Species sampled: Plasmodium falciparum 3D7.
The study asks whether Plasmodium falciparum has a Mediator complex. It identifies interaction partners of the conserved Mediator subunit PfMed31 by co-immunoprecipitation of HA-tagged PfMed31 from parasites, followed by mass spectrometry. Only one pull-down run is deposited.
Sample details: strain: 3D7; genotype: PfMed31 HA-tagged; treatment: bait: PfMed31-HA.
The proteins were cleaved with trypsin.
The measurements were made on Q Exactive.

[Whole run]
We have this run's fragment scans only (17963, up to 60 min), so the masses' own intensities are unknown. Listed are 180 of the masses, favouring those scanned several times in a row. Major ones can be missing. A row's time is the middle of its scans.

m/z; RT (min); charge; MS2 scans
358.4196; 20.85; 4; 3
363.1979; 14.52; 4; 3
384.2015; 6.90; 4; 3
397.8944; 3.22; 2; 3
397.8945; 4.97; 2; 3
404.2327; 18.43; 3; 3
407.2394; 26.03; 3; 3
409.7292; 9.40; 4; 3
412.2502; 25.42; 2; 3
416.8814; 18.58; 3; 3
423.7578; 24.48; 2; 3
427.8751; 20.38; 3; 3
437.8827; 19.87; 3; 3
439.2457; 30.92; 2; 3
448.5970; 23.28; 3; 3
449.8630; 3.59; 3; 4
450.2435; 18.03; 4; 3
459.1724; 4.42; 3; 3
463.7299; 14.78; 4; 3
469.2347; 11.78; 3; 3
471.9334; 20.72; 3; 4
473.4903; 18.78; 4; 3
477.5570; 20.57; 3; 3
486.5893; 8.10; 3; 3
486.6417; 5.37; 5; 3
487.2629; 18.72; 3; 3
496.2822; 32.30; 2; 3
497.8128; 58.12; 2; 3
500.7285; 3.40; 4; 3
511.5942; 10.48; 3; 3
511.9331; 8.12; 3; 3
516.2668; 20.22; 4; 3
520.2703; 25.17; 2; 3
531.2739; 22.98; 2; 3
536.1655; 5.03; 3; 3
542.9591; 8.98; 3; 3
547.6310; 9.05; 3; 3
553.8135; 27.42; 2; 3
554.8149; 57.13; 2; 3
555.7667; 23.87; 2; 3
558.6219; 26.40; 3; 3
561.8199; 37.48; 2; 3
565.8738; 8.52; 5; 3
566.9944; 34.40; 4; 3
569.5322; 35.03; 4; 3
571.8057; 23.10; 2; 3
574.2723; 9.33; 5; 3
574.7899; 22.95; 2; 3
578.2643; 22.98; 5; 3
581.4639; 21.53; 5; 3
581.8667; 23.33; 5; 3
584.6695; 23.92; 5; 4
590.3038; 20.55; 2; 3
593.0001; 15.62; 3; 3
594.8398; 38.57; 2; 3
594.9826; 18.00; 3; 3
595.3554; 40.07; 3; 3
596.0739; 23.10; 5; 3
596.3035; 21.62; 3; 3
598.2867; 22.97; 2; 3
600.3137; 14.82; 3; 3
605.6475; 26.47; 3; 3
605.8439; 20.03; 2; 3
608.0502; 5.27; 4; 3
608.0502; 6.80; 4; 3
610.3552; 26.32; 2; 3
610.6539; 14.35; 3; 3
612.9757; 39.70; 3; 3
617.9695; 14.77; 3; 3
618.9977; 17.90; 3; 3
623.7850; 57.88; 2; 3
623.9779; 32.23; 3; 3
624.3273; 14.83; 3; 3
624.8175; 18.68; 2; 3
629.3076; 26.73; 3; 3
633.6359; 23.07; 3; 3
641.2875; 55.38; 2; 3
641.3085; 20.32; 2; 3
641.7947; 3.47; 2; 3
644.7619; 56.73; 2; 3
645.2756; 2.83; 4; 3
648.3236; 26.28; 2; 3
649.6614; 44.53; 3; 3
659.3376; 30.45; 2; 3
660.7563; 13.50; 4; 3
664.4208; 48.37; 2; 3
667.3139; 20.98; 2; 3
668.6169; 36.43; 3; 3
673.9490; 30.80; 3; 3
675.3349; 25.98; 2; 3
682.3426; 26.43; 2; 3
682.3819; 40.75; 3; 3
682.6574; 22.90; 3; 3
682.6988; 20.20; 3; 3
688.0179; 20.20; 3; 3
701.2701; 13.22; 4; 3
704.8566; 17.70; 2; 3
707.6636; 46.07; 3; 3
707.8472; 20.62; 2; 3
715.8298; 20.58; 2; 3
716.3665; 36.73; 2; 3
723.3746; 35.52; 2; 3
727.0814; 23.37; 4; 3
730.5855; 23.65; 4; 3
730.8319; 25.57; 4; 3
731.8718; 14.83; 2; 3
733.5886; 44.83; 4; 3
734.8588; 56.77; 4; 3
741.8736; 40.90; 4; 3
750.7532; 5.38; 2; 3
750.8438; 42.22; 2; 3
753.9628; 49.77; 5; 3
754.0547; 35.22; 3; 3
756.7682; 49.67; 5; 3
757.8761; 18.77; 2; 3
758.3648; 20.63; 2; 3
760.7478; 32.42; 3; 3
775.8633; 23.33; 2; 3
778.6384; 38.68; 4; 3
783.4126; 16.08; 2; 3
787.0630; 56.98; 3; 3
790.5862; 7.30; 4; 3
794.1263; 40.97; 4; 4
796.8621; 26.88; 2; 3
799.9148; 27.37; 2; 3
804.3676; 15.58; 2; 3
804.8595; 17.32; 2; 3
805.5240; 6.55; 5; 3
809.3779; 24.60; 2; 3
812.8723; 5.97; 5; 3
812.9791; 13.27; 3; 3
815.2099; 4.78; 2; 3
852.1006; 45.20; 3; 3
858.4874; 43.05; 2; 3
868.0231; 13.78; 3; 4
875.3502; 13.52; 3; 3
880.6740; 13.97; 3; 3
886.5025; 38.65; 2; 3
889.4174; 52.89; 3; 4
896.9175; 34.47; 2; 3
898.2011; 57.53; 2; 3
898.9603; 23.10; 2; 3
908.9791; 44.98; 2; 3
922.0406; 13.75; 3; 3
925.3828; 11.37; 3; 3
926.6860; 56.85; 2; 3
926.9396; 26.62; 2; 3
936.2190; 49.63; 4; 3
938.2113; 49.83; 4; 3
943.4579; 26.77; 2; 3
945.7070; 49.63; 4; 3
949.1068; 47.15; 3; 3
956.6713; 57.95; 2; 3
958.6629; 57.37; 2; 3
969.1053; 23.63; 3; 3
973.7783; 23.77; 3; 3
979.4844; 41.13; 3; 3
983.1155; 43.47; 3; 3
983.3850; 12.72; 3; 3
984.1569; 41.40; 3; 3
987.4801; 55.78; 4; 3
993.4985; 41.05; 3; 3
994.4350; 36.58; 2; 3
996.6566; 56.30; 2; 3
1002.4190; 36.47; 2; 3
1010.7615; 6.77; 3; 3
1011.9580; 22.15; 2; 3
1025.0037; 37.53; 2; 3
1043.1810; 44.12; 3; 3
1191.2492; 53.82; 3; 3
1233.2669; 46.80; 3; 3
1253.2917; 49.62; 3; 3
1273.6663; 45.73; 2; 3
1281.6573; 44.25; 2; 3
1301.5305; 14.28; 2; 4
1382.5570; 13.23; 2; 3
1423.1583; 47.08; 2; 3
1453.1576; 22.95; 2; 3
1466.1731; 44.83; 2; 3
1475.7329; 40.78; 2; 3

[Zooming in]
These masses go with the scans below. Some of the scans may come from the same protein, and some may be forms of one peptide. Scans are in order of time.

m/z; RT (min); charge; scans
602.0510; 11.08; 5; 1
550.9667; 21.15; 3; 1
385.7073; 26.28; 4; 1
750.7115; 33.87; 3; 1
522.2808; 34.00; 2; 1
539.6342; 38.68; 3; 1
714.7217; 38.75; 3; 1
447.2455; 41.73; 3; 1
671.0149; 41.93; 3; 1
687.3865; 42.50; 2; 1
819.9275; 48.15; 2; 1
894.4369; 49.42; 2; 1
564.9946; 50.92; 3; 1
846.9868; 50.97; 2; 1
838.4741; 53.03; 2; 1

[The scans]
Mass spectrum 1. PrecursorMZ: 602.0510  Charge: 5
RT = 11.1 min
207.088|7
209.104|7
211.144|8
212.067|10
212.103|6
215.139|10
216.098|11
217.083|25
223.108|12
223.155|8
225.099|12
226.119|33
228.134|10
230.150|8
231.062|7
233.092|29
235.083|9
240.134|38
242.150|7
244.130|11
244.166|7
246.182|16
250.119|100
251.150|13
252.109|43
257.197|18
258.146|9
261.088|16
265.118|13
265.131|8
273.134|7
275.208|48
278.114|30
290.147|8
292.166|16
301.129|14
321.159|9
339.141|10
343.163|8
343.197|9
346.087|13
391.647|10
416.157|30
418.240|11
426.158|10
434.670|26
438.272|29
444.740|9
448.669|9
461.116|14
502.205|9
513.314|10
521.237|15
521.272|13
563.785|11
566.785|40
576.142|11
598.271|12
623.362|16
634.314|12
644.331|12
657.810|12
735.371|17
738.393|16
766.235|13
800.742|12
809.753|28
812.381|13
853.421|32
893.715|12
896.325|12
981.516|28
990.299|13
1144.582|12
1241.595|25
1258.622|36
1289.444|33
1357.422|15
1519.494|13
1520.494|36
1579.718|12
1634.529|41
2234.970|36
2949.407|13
Rank 1: NYDHDNHYDDDDDINYKDHYYKK picked at isotope +1 (99%)
Source protein: Uncharacterized protein (PF3D7_0423300, Q8IFN3)
Fragment assignments:
250.119 → a2
257.197 → y2-H2O
261.088 → b2-NH3
275.208 → y2
278.114 → b2
343.163 → internal DIN
346.087 → internal DDD
416.157 → internal YDH
438.272 → y3
448.669 → b7^2
461.116 → internal DDDD
521.237 → internal NYKD
563.785 → y8-H2O^2
738.393 → y5
853.421 → y6
896.325 → b7
981.516 → y7
1144.582 → y8
1241.595 → y9-NH3
1258.622 → y9
1289.444 → b10
1519.494 → b12
1520.494 → b12+i
1634.529 → b13

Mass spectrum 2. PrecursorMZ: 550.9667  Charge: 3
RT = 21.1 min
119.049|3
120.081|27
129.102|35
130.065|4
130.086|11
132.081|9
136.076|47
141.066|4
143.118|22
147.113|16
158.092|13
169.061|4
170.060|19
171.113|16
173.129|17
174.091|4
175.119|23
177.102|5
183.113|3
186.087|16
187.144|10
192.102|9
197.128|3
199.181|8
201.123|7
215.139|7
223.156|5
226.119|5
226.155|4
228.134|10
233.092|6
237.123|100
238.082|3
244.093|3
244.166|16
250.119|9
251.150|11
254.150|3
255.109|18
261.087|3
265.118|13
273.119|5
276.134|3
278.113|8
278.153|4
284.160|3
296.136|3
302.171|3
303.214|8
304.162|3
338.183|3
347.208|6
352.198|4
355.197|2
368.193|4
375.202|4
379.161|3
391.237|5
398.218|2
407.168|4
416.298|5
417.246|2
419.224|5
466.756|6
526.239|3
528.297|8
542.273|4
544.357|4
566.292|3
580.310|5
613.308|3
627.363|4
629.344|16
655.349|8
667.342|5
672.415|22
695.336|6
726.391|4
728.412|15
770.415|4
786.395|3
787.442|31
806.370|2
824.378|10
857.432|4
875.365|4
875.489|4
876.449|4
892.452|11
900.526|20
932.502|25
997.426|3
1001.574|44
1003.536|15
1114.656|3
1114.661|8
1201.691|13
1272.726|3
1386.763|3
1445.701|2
Rank 1: TYNASITLDQQLKR (99%)
Source protein: DNA topoisomerase 1 (PF3D7_0510500, Q8I3Z9)
Fragment assignments:
136.076 → immonium Y
158.092 → y1-NH3
175.119 → y1
237.123 → a2
255.109 → internal NAS-H2O
265.118 → b2
273.119 → internal NAS
284.160 → internal SIT-H2O
302.171 → internal SIT
303.214 → y2
379.161 → b3
416.298 → y3
544.357 → y4
672.415 → y5
770.415 → y6-NH3
787.442 → y6
900.526 → y7
1001.574 → y8
1114.656 → y9
1201.691 → y10
1272.726 → y11
1386.763 → y12

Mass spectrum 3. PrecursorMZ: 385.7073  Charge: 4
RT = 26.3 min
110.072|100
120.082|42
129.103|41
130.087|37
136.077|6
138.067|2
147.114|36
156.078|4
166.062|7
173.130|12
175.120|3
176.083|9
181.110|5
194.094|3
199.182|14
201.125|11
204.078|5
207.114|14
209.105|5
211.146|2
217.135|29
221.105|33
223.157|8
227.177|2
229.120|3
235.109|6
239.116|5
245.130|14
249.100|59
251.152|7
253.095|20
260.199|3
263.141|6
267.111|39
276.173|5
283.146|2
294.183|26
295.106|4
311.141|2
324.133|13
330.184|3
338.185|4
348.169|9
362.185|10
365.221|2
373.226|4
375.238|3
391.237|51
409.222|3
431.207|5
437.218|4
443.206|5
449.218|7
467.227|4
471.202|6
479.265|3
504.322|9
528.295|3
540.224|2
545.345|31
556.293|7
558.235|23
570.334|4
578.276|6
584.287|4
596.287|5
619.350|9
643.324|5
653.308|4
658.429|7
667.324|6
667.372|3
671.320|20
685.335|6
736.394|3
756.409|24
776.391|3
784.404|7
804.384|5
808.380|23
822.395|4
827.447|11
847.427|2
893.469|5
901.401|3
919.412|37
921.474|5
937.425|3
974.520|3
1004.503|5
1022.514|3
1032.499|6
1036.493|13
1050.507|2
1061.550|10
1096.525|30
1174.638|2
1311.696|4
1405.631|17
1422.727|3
Rank 1: VEHISFAHDIPFK (90%)
Source protein: DNA topoisomerase 1 (PF3D7_0510500, Q8I3Z9)
Fragment assignments:
110.072 → immonium H
120.082 → immonium F
129.103 → y1-H2O
130.087 → y1-NH3
147.114 → y1
201.125 → a2
229.120 → b2
276.173 → y2-H2O
294.183 → y2
324.133 → internal AHD
338.185 → a3
348.169 → b3-H2O
373.226 → y3-H2O
391.237 → y3
437.218 → internal AHDI
443.206 → internal SFAH
467.227 → internal EHIS
471.202 → internal FAHD
479.265 → b4
504.322 → y4
619.350 → y5
756.409 → y6
784.404 → b7
827.447 → y7
974.520 → y8
1036.493 → b9
1061.550 → y9
1174.638 → y10
1311.696 → y11
1422.727 → y12-H2O

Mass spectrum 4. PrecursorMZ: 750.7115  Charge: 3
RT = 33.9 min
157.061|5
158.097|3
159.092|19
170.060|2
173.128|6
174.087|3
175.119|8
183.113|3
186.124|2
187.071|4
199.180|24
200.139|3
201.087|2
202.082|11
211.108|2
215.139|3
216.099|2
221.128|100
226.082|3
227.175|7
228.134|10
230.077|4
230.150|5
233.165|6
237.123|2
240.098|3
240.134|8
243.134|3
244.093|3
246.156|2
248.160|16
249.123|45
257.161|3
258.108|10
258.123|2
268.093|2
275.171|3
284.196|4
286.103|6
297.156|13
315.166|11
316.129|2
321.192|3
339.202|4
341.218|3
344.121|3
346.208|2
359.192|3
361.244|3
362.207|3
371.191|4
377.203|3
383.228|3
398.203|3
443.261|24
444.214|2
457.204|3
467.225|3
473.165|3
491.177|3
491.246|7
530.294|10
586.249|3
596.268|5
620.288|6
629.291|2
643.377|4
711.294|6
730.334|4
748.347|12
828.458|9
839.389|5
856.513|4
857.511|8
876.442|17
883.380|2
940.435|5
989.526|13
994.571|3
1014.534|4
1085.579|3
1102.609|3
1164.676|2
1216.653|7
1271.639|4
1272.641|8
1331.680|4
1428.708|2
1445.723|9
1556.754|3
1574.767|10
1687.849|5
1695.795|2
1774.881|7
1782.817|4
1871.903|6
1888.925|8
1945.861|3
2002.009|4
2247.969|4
Rank 1: TFINSLENDNIIKQENETK (99%)
Source protein: DNA topoisomerase 1 (PF3D7_0510500, Q8I3Z9)
Fragment assignments:
174.087 → internal NS-CO
200.139 → internal IN-CO
202.082 → internal NS
215.139 → internal LE-CO
216.099 → internal EN-CO
221.128 → a2
226.082 → internal EN-H2O
228.134 → internal IN
230.077 → internal ND
230.150 → y2-H2O
237.123 → y4-H2O^2
240.098 → internal QE-H2O
243.134 → internal LE
244.093 → internal EN
248.160 → y2
249.123 → b2
257.161 → internal KQ
258.108 → internal QE
297.156 → internal INS-H2O
315.166 → internal INS
341.218 → internal NII
344.121 → internal NDN
359.192 → y3-H2O
362.207 → b3
377.203 → y3
457.204 → internal NDNI
473.165 → internal ENDN
491.246 → y4
620.288 → y5
730.334 → y6-H2O
748.347 → y6
876.442 → y7
989.526 → y8
1085.579 → y9-NH3
1102.609 → y9
1216.653 → y10
1331.680 → y11
1428.708 → y12-NH3
1445.723 → y12
1556.754 → y13-H2O
1574.767 → y13
1687.849 → y14
1774.881 → y15
1871.903 → y16-NH3
1888.925 → y16
2002.009 → y17
Likely also present: LIGEAWGQLSPAQK [z=2] - b2 227.175, y2 275.171, b3 284.196, y3 346.208, y4 443.261, y5 530.294, y6 643.377, y8 828.458, y9 1014.534, y12 1271.639

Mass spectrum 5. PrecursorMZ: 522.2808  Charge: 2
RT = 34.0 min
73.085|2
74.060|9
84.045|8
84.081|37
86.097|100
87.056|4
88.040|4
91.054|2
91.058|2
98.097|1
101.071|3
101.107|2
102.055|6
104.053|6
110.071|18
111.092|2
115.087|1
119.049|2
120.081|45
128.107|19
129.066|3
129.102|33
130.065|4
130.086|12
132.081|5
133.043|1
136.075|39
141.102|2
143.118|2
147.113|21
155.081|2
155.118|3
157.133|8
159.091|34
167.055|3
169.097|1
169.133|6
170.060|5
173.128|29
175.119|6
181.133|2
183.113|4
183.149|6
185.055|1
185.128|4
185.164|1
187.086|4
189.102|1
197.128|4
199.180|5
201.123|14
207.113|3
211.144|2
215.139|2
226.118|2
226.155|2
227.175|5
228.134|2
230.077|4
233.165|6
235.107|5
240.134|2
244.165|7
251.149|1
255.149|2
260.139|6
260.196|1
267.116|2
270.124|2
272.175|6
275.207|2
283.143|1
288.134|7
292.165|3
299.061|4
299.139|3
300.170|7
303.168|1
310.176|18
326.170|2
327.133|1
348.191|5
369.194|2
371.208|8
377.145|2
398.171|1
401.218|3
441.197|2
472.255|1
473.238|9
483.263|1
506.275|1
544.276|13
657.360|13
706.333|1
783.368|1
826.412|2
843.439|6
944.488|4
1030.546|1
Rank 1: VTWLAYYK (99%)
Source protein: DNA topoisomerase 1 (PF3D7_0510500, Q8I3Z9)
Fragment assignments:
74.060 → immonium T
84.081 → immonium K-NH3
86.097 → immonium L/I
101.107 → immonium K
129.102 → y1-H2O
130.086 → y1-NH3
136.075 → immonium Y
147.113 → y1
157.133 → internal LA-CO
159.091 → immonium W
173.128 → a2
183.113 → b2-H2O
185.128 → internal LA
201.123 → b2
207.113 → internal AY-CO
235.107 → internal AY
260.139 → internal TW-CO
270.124 → internal TW-H2O
272.175 → internal WL-CO
288.134 → internal TW
292.165 → y2-H2O
299.139 → internal YY-CO
300.170 → internal WL
310.176 → y2
327.133 → internal YY
348.191 → internal LAY
369.194 → b3-H2O
371.208 → internal WLA
398.171 → internal AYY
401.218 → internal TWL
472.255 → internal TWLA
473.238 → y3
544.276 → y4
657.360 → y5
826.412 → y6-NH3
843.439 → y6
944.488 → y7

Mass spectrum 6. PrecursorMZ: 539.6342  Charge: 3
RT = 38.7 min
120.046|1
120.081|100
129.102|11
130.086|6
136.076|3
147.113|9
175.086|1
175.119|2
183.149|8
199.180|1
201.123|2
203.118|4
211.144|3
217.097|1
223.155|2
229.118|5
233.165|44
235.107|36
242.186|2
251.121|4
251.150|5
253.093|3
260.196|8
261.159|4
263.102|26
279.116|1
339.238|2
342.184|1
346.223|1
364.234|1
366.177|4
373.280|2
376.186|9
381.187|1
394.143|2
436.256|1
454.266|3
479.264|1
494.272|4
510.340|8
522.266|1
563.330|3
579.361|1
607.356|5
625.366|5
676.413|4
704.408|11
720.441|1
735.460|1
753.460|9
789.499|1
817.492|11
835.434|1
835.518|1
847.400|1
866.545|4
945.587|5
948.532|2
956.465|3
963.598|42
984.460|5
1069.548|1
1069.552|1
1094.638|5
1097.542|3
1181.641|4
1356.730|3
Rank 1: FIDFMPIKDHLLK (99%)
Source protein: DNA topoisomerase 1 (PF3D7_0510500, Q8I3Z9)
Fragment assignments:
120.081 → immonium F
129.102 → y1-H2O
130.086 → y1-NH3
147.113 → y1
183.149 → internal PI-CO
201.123 → internal ID-CO
211.144 → internal PI
223.155 → internal HL-CO
229.118 → internal ID
233.165 → a2
235.107 → internal DF-CO
242.186 → y2-H2O
251.121 → internal FM-CO
251.150 → internal HL
253.093 → internal DH
260.196 → y2
261.159 → b2
263.102 → internal DF
279.116 → internal FM
339.238 → internal PIK
342.184 → internal MPI
364.234 → internal HLL
366.177 → internal DHL
373.280 → y3
376.186 → b3
381.187 → internal KDH
394.143 → internal DFM
454.266 → internal PIKD
479.264 → internal DHLL
494.272 → internal IKDH
510.340 → y4
607.356 → y5-H2O
625.366 → y5
704.408 → internal PIKDHL
753.460 → y6
866.545 → y7
945.587 → y8-H2O
963.598 → y8
1094.638 → y9
1356.730 → y11

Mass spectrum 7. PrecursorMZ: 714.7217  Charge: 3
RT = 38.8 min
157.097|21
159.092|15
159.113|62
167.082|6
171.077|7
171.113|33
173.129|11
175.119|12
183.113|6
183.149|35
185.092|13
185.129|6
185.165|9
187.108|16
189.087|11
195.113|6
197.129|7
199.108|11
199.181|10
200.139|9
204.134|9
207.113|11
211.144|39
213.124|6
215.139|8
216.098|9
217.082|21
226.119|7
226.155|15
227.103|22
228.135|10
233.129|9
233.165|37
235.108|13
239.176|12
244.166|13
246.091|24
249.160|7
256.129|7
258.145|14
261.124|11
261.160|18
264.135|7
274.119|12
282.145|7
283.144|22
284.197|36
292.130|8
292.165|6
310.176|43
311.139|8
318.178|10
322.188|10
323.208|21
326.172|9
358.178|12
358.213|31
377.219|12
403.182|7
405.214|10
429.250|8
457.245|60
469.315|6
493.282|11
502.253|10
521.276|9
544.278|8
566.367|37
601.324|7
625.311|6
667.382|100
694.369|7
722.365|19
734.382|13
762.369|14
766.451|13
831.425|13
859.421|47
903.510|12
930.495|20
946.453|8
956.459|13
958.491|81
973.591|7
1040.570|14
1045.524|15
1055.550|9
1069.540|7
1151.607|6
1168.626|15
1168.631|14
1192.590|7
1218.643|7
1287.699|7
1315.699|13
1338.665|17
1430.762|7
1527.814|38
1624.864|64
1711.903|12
Rank 1: GLIFSPPYVQHHVPIFYK (99%)
Source protein: DNA topoisomerase 1 (PF3D7_0510500, Q8I3Z9)
Fragment assignments:
171.113 → b2
264.135 → internal SPP-H2O
282.145 → internal SPP
284.197 → b3
292.165 → y2-H2O
310.176 → y2
358.178 → internal PPY
358.213 → internal PIF
403.182 → internal QHH
457.245 → y3
502.253 → internal VQHH
521.276 → internal PIFY
625.311 → internal PYVQH
667.382 → y5
722.365 → internal PPYVQH
762.369 → internal PYVQHH
766.451 → y6
903.510 → y7
1040.570 → y8
1151.607 → y9-NH3
1168.626 → y9
1430.762 → y11
1527.814 → y12
1624.864 → y13
1711.903 → y14

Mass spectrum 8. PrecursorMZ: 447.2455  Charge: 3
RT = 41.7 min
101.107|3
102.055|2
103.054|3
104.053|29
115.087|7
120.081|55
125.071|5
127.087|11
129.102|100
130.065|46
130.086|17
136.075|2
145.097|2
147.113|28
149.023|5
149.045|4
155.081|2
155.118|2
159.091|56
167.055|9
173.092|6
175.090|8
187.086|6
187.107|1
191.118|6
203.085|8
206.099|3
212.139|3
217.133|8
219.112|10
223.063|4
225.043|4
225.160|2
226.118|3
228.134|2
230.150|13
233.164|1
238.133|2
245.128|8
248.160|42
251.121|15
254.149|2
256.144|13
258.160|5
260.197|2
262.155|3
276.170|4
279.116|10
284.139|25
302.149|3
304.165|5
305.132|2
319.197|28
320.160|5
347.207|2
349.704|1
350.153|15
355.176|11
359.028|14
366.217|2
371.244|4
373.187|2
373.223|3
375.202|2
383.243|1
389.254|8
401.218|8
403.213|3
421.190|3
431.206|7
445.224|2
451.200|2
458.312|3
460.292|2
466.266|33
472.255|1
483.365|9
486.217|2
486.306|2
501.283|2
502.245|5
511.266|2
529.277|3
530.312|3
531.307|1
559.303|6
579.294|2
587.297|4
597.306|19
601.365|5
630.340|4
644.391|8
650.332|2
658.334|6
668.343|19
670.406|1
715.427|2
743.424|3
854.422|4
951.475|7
Rank 1: LKFPWAMFATK (99%)
Source protein: DNA topoisomerase 1 (PF3D7_0510500, Q8I3Z9)
Fragment assignments:
101.107 → immonium K
104.053 → immonium M
120.081 → immonium F
129.102 → y1-H2O
130.086 → y1-NH3
145.097 → internal AT-CO
147.113 → y1
155.081 → internal AT-H2O
159.091 → immonium W
173.092 → internal AT
175.090 → internal AM-CO
191.118 → internal FA-CO
203.085 → internal AM
217.133 → internal FP-CO
219.112 → internal FA
225.160 → b2-NH3
230.150 → y2-H2O
245.128 → internal FP
248.160 → y2
251.121 → internal MF-CO
256.144 → internal PW-CO
276.170 → internal KF
279.116 → internal MF
284.139 → internal PW
302.149 → internal FAT-H2O
319.197 → y3
320.160 → internal FAT
350.153 → internal AMF
355.176 → internal PWA
371.244 → b3-H2O
373.223 → internal KFP
389.254 → b3
421.190 → internal AMFA
431.206 → internal FPW
451.200 → internal MFAT
458.312 → a4
466.266 → y4
486.217 → internal PWAM
486.306 → b4
502.245 → internal FPWA
511.266 → b8^2
559.303 → internal KFPW
579.294 → y5-H2O
597.306 → y5
650.332 → y6-H2O
668.343 → y6
715.427 → a6
743.424 → b6
854.422 → y7
951.475 → y8

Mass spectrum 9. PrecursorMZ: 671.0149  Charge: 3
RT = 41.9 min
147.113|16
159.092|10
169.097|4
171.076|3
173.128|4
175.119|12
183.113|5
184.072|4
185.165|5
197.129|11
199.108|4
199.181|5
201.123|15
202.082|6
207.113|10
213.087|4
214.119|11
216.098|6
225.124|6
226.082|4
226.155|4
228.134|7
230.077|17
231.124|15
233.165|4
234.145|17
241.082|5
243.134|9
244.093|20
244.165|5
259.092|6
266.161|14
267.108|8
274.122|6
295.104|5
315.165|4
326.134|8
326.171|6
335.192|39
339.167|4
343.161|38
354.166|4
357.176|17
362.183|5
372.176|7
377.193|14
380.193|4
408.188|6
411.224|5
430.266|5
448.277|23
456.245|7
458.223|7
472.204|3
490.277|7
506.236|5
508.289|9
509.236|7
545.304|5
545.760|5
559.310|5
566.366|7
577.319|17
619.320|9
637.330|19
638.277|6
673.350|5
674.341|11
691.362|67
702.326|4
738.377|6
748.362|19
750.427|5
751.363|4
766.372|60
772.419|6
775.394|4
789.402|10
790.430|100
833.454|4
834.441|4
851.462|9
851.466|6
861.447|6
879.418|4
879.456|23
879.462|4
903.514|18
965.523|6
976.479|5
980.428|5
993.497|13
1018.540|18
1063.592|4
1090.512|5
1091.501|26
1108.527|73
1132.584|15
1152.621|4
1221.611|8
Rank 1: KHELEEINDIVNELTSK (98%)
Source protein: Uncharacterized protein (PF3D7_0423300, Q8IFN3)
Fragment assignments:
147.113 → y1
202.082 → internal ND-CO
214.119 → internal VN
216.098 → internal NE-CO
225.124 → internal EL-H2O
226.082 → internal NE-H2O
228.134 → internal IN
230.077 → internal ND
234.145 → y2
241.082 → internal EE-H2O
243.134 → internal EL
244.093 → internal NE
259.092 → internal EE
266.161 → b2
267.108 → internal HE
335.192 → y3
339.167 → internal EIN-H2O
343.161 → internal IND
354.166 → internal ELE-H2O
357.176 → internal EIN
362.183 → internal HEL-H2O
372.176 → internal ELE
377.193 → b3-H2O
380.193 → internal HEL
430.266 → y4-H2O
448.277 → y4
456.245 → internal INDI
458.223 → internal NELT
472.204 → internal EIND
490.277 → b4-H2O
508.289 → b4
509.236 → internal HELE
545.760 → b9-H2O^2
559.310 → y5-H2O
577.319 → y5
619.320 → b5-H2O
637.330 → b5
673.350 → y6-H2O
674.341 → y6-NH3
691.362 → y6
738.377 → a6
748.362 → b6-H2O
766.372 → b6
772.419 → y7-H2O
790.430 → y7
851.462 → a7
861.447 → b7-H2O
879.456 → b7
903.514 → y8
976.479 → b8-NH3
993.497 → b8
1018.540 → y9
1090.512 → b9-H2O
1091.501 → b9-NH3
1108.527 → b9
1132.584 → y10
1221.611 → b10

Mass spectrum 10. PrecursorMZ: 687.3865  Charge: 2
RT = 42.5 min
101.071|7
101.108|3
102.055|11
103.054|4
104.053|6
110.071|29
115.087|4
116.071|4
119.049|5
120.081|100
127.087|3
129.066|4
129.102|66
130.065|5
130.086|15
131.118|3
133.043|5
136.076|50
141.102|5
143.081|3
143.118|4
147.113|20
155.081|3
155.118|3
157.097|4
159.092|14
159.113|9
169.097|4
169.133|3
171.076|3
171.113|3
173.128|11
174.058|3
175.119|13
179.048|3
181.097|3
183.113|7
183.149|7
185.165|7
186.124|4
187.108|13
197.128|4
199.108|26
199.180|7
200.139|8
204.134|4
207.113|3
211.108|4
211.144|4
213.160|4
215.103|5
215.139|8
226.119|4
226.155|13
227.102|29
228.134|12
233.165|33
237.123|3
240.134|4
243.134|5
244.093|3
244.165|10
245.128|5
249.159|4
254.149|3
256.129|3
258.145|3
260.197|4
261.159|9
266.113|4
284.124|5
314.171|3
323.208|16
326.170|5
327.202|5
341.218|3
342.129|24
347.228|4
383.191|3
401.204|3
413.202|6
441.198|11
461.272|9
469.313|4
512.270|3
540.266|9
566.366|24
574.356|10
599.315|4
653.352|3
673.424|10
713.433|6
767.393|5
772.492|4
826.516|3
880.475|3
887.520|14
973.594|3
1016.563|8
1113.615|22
Rank 1: IFPEDVVINISK (98%)
Source protein: DNA topoisomerase 1 (PF3D7_0510500, Q8I3Z9)
Fragment assignments:
101.108 → immonium K
102.055 → immonium E
120.081 → immonium F
129.102 → y1-H2O
130.086 → y1-NH3
147.113 → y1
233.165 → a2
261.159 → b2
314.171 → internal DVV
327.202 → internal VIN
341.218 → internal INI
342.129 → internal PED
347.228 → y3
441.198 → internal PEDV
461.272 → y4
540.266 → internal PEDVV
574.356 → y5
653.352 → internal PEDVVI
673.424 → y6
772.492 → y7
887.520 → y8
1016.563 → y9
1113.615 → y10

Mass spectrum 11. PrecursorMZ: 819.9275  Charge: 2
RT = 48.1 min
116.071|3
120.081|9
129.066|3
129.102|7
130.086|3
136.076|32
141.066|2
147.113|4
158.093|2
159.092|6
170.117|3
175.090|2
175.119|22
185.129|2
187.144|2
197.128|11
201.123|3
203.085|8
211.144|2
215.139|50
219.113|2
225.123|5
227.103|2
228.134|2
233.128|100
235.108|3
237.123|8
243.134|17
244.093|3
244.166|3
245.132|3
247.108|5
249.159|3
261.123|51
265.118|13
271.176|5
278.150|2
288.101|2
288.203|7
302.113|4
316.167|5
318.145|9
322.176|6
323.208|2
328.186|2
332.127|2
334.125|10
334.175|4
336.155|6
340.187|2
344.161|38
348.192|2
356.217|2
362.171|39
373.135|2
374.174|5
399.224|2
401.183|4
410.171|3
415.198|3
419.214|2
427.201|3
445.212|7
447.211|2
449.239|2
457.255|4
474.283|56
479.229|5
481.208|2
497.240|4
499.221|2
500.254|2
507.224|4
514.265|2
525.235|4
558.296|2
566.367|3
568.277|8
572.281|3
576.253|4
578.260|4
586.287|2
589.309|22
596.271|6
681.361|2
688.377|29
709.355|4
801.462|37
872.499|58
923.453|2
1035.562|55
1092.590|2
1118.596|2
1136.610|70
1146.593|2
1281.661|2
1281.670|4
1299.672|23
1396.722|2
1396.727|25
Rank 1: ELPYTYALVDWIR (99%)
Source protein: DNA topoisomerase 1 (PF3D7_0510500, Q8I3Z9)
Fragment assignments:
136.076 → immonium Y
158.093 → y1-NH3
159.092 → immonium W
175.119 → y1
185.129 → internal AL
211.144 → internal LP
215.139 → a2
225.123 → b2-H2O
233.128 → internal PY-CO
235.108 → internal YA
237.123 → internal YT-CO
243.134 → b2
247.108 → internal YT-H2O
261.123 → internal PY
265.118 → internal YT
271.176 → y2-NH3
288.203 → y2
302.113 → internal DW
318.145 → internal TYA-H2O
322.176 → b3-H2O
328.186 → internal LVD
336.155 → internal TYA
340.187 → b3
344.161 → internal PYT-H2O
348.192 → internal YAL
362.171 → internal PYT
399.224 → internal ALVD
401.183 → internal VDW
415.198 → internal DWI
449.239 → internal TYAL
457.255 → y3-NH3
474.283 → y3
499.221 → internal YTYA
514.265 → internal LVDW
525.235 → internal PYTY
572.281 → y4-NH3
586.287 → b5-H2O
589.309 → y4
596.271 → internal PYTYA
688.377 → y5
709.355 → internal PYTYAL
801.462 → y6
872.499 → y7
1035.562 → y8
1118.596 → y9-H2O
1136.610 → y9
1281.661 → y10-H2O
1299.672 → y10
1396.727 → y11

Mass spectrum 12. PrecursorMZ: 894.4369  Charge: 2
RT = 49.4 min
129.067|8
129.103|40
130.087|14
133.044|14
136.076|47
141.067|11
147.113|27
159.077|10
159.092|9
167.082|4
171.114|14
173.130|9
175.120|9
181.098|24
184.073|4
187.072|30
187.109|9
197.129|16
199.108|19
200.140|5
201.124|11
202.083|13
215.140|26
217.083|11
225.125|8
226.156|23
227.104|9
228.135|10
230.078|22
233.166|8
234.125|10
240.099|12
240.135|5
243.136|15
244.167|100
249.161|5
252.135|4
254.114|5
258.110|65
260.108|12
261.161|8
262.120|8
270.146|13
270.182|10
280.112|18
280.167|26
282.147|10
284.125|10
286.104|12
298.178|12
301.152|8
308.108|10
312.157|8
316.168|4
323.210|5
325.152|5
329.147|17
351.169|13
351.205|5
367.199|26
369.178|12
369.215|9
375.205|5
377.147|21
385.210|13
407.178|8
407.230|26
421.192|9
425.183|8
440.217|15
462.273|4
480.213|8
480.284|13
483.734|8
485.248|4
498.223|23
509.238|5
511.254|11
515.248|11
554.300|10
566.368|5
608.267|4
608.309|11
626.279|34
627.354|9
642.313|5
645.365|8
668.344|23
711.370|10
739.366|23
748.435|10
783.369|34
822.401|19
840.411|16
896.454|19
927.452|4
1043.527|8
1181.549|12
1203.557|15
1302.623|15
Rank 1: none found

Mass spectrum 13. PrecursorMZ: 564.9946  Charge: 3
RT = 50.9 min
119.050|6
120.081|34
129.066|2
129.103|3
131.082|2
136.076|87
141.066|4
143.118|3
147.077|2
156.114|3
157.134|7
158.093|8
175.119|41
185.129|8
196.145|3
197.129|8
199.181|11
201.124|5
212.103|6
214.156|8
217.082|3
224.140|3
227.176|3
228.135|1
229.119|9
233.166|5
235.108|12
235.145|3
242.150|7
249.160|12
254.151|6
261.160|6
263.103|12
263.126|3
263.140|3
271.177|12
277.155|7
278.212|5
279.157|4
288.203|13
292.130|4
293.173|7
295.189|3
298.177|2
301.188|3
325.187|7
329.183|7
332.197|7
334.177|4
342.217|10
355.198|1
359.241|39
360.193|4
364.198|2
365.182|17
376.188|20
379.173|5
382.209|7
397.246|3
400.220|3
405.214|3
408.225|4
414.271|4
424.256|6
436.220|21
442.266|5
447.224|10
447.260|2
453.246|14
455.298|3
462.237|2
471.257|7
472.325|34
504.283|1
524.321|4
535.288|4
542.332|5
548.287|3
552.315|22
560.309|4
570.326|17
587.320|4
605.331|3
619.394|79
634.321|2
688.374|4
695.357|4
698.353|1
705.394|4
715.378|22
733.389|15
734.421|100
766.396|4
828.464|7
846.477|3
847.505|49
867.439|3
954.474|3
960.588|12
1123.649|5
Rank 1: QLGTAVYLIDFLALR (99%)
Source protein: DNA topoisomerase 1 (PF3D7_0510500, Q8I3Z9)
Fragment assignments:
120.081 → immonium F
136.076 → immonium Y
157.134 → internal LA-CO
158.093 → y1-NH3
175.119 → y1
185.129 → internal LA
199.181 → internal LI-CO
201.124 → internal ID-CO
214.156 → a2
224.140 → b2-H2O
227.176 → internal LI
229.119 → internal ID
233.166 → internal FL-CO
235.108 → internal DF-CO
235.145 → internal VY-CO
242.150 → b2
249.160 → internal YL-CO
261.160 → internal FL
263.103 → internal DF
263.140 → internal VY
271.177 → a3
277.155 → internal YL
288.203 → y2
329.183 → internal GTAV
332.197 → internal FLA
334.177 → internal AVY
342.217 → y3-NH3
359.241 → y3
376.188 → internal IDF
382.209 → b4-H2O
400.220 → b4
424.256 → y7^2
447.224 → internal DFLA
447.260 → internal AVYL
453.246 → b5-H2O
455.298 → y4-NH3
471.257 → b5
472.325 → y4
542.332 → a6
552.315 → b6-H2O
570.326 → b6
619.394 → y5
705.394 → a7
715.378 → b7-H2O
733.389 → b7
734.421 → y6
828.464 → b8-H2O
846.477 → b8
847.505 → y7
960.588 → y8
1123.649 → y9

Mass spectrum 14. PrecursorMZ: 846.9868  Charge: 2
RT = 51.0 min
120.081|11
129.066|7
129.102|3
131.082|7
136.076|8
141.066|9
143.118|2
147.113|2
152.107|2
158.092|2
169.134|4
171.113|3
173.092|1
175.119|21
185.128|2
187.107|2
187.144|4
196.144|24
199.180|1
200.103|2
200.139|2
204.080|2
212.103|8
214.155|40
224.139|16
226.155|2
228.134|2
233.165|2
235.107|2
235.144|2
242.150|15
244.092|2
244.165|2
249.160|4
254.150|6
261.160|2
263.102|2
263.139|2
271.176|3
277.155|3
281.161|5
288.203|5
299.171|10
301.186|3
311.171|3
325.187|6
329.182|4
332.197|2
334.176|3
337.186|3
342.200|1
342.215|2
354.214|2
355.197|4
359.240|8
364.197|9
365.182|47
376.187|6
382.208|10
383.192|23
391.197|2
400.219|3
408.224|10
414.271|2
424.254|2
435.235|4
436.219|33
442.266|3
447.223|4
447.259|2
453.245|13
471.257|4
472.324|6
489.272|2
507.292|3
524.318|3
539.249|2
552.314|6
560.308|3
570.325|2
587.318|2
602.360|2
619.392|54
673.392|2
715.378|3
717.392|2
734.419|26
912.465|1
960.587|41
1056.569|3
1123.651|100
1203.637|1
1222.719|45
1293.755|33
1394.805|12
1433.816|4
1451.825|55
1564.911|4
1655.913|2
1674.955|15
Same neutral mass as scan 13, in a different charge state and at about the same time. The peaks in common include scan 13's y2, y3, y4, y5, y6, y7^2, y8 and y9.
Rank 1: QLGTAVYLIDFLALR (99%)
Source protein: DNA topoisomerase 1 (PF3D7_0510500, Q8I3Z9)
Fragment assignments:
120.081 → immonium F
136.076 → immonium Y
143.118 → internal LG-CO
158.092 → y1-NH3
171.113 → internal LG
173.092 → internal TA
175.119 → y1
185.128 → internal LA
214.155 → a2
224.139 → b2-H2O
233.165 → internal FL-CO
235.107 → internal DF-CO
235.144 → internal VY-CO
242.150 → b2
249.160 → internal YL-CO
261.160 → internal FL
263.102 → internal DF
263.139 → internal VY
271.176 → a3
277.155 → internal YL
281.161 → b3-H2O
288.203 → y2
299.171 → b3
329.182 → internal GTAV
332.197 → internal FLA
334.176 → internal AVY
342.200 → internal LID
342.215 → y3-NH3
359.240 → y3
376.187 → internal IDF
382.208 → b4-H2O
383.192 → b4-NH3
400.219 → b4
424.254 → y7^2
447.223 → internal DFLA
447.259 → internal AVYL
453.245 → b5-H2O
471.257 → b5
472.324 → y4
489.272 → internal LIDF
552.314 → b6-H2O
570.325 → b6
602.360 → y5-NH3
619.392 → y5
715.378 → b7-H2O
717.392 → y6-NH3
734.419 → y6
960.587 → y8
1056.569 → b10-H2O
1123.651 → y9
1203.637 → b11-H2O
1222.719 → y10
1293.755 → y11
1394.805 → y12
1433.816 → y13-H2O
1451.825 → y13
1564.911 → y14

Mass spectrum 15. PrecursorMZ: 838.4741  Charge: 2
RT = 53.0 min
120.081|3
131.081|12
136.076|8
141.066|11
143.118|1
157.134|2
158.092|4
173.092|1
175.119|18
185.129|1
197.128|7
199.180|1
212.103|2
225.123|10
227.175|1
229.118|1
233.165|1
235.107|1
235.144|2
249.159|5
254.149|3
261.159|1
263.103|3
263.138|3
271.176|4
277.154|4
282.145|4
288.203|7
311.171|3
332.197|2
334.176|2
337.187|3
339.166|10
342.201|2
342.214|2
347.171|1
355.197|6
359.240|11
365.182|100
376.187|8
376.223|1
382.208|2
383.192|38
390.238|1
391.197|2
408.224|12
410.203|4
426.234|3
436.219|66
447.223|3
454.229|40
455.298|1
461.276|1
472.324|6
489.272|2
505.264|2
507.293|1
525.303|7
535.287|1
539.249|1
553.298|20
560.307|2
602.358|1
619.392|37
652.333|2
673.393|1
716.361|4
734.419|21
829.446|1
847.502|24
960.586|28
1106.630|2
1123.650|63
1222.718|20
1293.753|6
Relative to scan 14, the neutral mass is about 17.03 Da lighter. Recurring here: that scan's y3, y4, y5, y6, y8, y9, y10 and y11. Shifted by that mass: that scan's b2 to 225.123, b3 to 282.145, b4 to 383.192, b5 to 454.229, b6 to 553.298.
Rank 1: [Gln->pyro-Glu]-QLGTAVYLIDFLALR (99%)
Source protein: DNA topoisomerase 1 (PF3D7_0510500, Q8I3Z9)
Fragment assignments:
120.081 → immonium F
136.076 → immonium Y
157.134 → internal LA-CO
158.092 → y1-NH3
173.092 → internal TA
175.119 → y1
185.129 → internal LA
197.128 → a2
199.180 → internal LI-CO
225.123 → b2
227.175 → internal LI
229.118 → internal ID
233.165 → internal FL-CO
235.107 → internal DF-CO
235.144 → internal VY-CO
249.159 → internal YL-CO
254.149 → a3
261.159 → internal FL
263.103 → internal DF
263.138 → internal VY
271.176 → y2-NH3
277.154 → internal YL
282.145 → b3
288.203 → y2
332.197 → internal FLA
334.176 → internal AVY
342.201 → internal LID
342.214 → y3-NH3
355.197 → a4
359.240 → y3
365.182 → b4-H2O
376.187 → internal IDF
376.223 → internal VYL
383.192 → b4
390.238 → internal YLI
426.234 → a5
436.219 → b5-H2O
447.223 → internal DFLA
454.229 → b5
455.298 → y4-NH3
472.324 → y4
489.272 → internal LIDF
505.264 → internal YLID
525.303 → a6
535.287 → b6-H2O
553.298 → b6
619.392 → y5
716.361 → b7
734.419 → y6
829.446 → b8
847.502 → y7
960.586 → y8
1106.630 → y9-NH3
1123.650 → y9
1222.718 → y10
1293.753 → y11

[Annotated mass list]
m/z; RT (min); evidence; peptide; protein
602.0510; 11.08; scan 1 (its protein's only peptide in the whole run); NYDHDNHYDDDDDINYKDHYYKK picked at isotope +1; Uncharacterized protein (Q8IFN3) (rests on one peptide)
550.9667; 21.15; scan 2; TYNASITLDQQLKR; DNA topoisomerase 1 (Q8I3Z9)
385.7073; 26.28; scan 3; VEHISFAHDIPFK; DNA topoisomerase 1 (Q8I3Z9)
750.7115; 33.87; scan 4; TFINSLENDNIIKQENETK; DNA topoisomerase 1 (Q8I3Z9)
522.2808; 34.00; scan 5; VTWLAYYK; DNA topoisomerase 1 (Q8I3Z9)
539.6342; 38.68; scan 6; FIDFMPIKDHLLK; DNA topoisomerase 1 (Q8I3Z9)
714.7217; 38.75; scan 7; GLIFSPPYVQHHVPIFYK; DNA topoisomerase 1 (Q8I3Z9)
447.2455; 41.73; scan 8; LKFPWAMFATK; DNA topoisomerase 1 (Q8I3Z9)
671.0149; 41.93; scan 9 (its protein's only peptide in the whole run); KHELEEINDIVNELTSK; Uncharacterized protein (Q8IFN3) (rests on one peptide)
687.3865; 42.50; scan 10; IFPEDVVINISK; DNA topoisomerase 1 (Q8I3Z9)
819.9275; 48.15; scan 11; ELPYTYALVDWIR; DNA topoisomerase 1 (Q8I3Z9)
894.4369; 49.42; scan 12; no label; -
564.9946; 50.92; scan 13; QLGTAVYLIDFLALR; DNA topoisomerase 1 (Q8I3Z9)
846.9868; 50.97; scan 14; QLGTAVYLIDFLALR; DNA topoisomerase 1 (Q8I3Z9)
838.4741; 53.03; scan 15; [Gln->pyro-Glu]-QLGTAVYLIDFLALR; DNA topoisomerase 1 (Q8I3Z9)

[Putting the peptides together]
- Scans 1 and 9: 2 peptides of Uncharacterized protein (PF3D7_0423300, Q8IFN3). These scans cover residues 358-380 and 435-451 of its 476 residues.
- Scans 2, 3, 4, 5, 6, 7, 8, 10, 11, 13, 14 and 15: 10 peptides of DNA topoisomerase 1 (PF3D7_0510500, Q8I3Z9). These scans cover residues 163-180, 218-236, 247-259, 283-295, 325-336, 361-368, 425-439, 460-472, 571-584 and 825-835 of its 839 residues.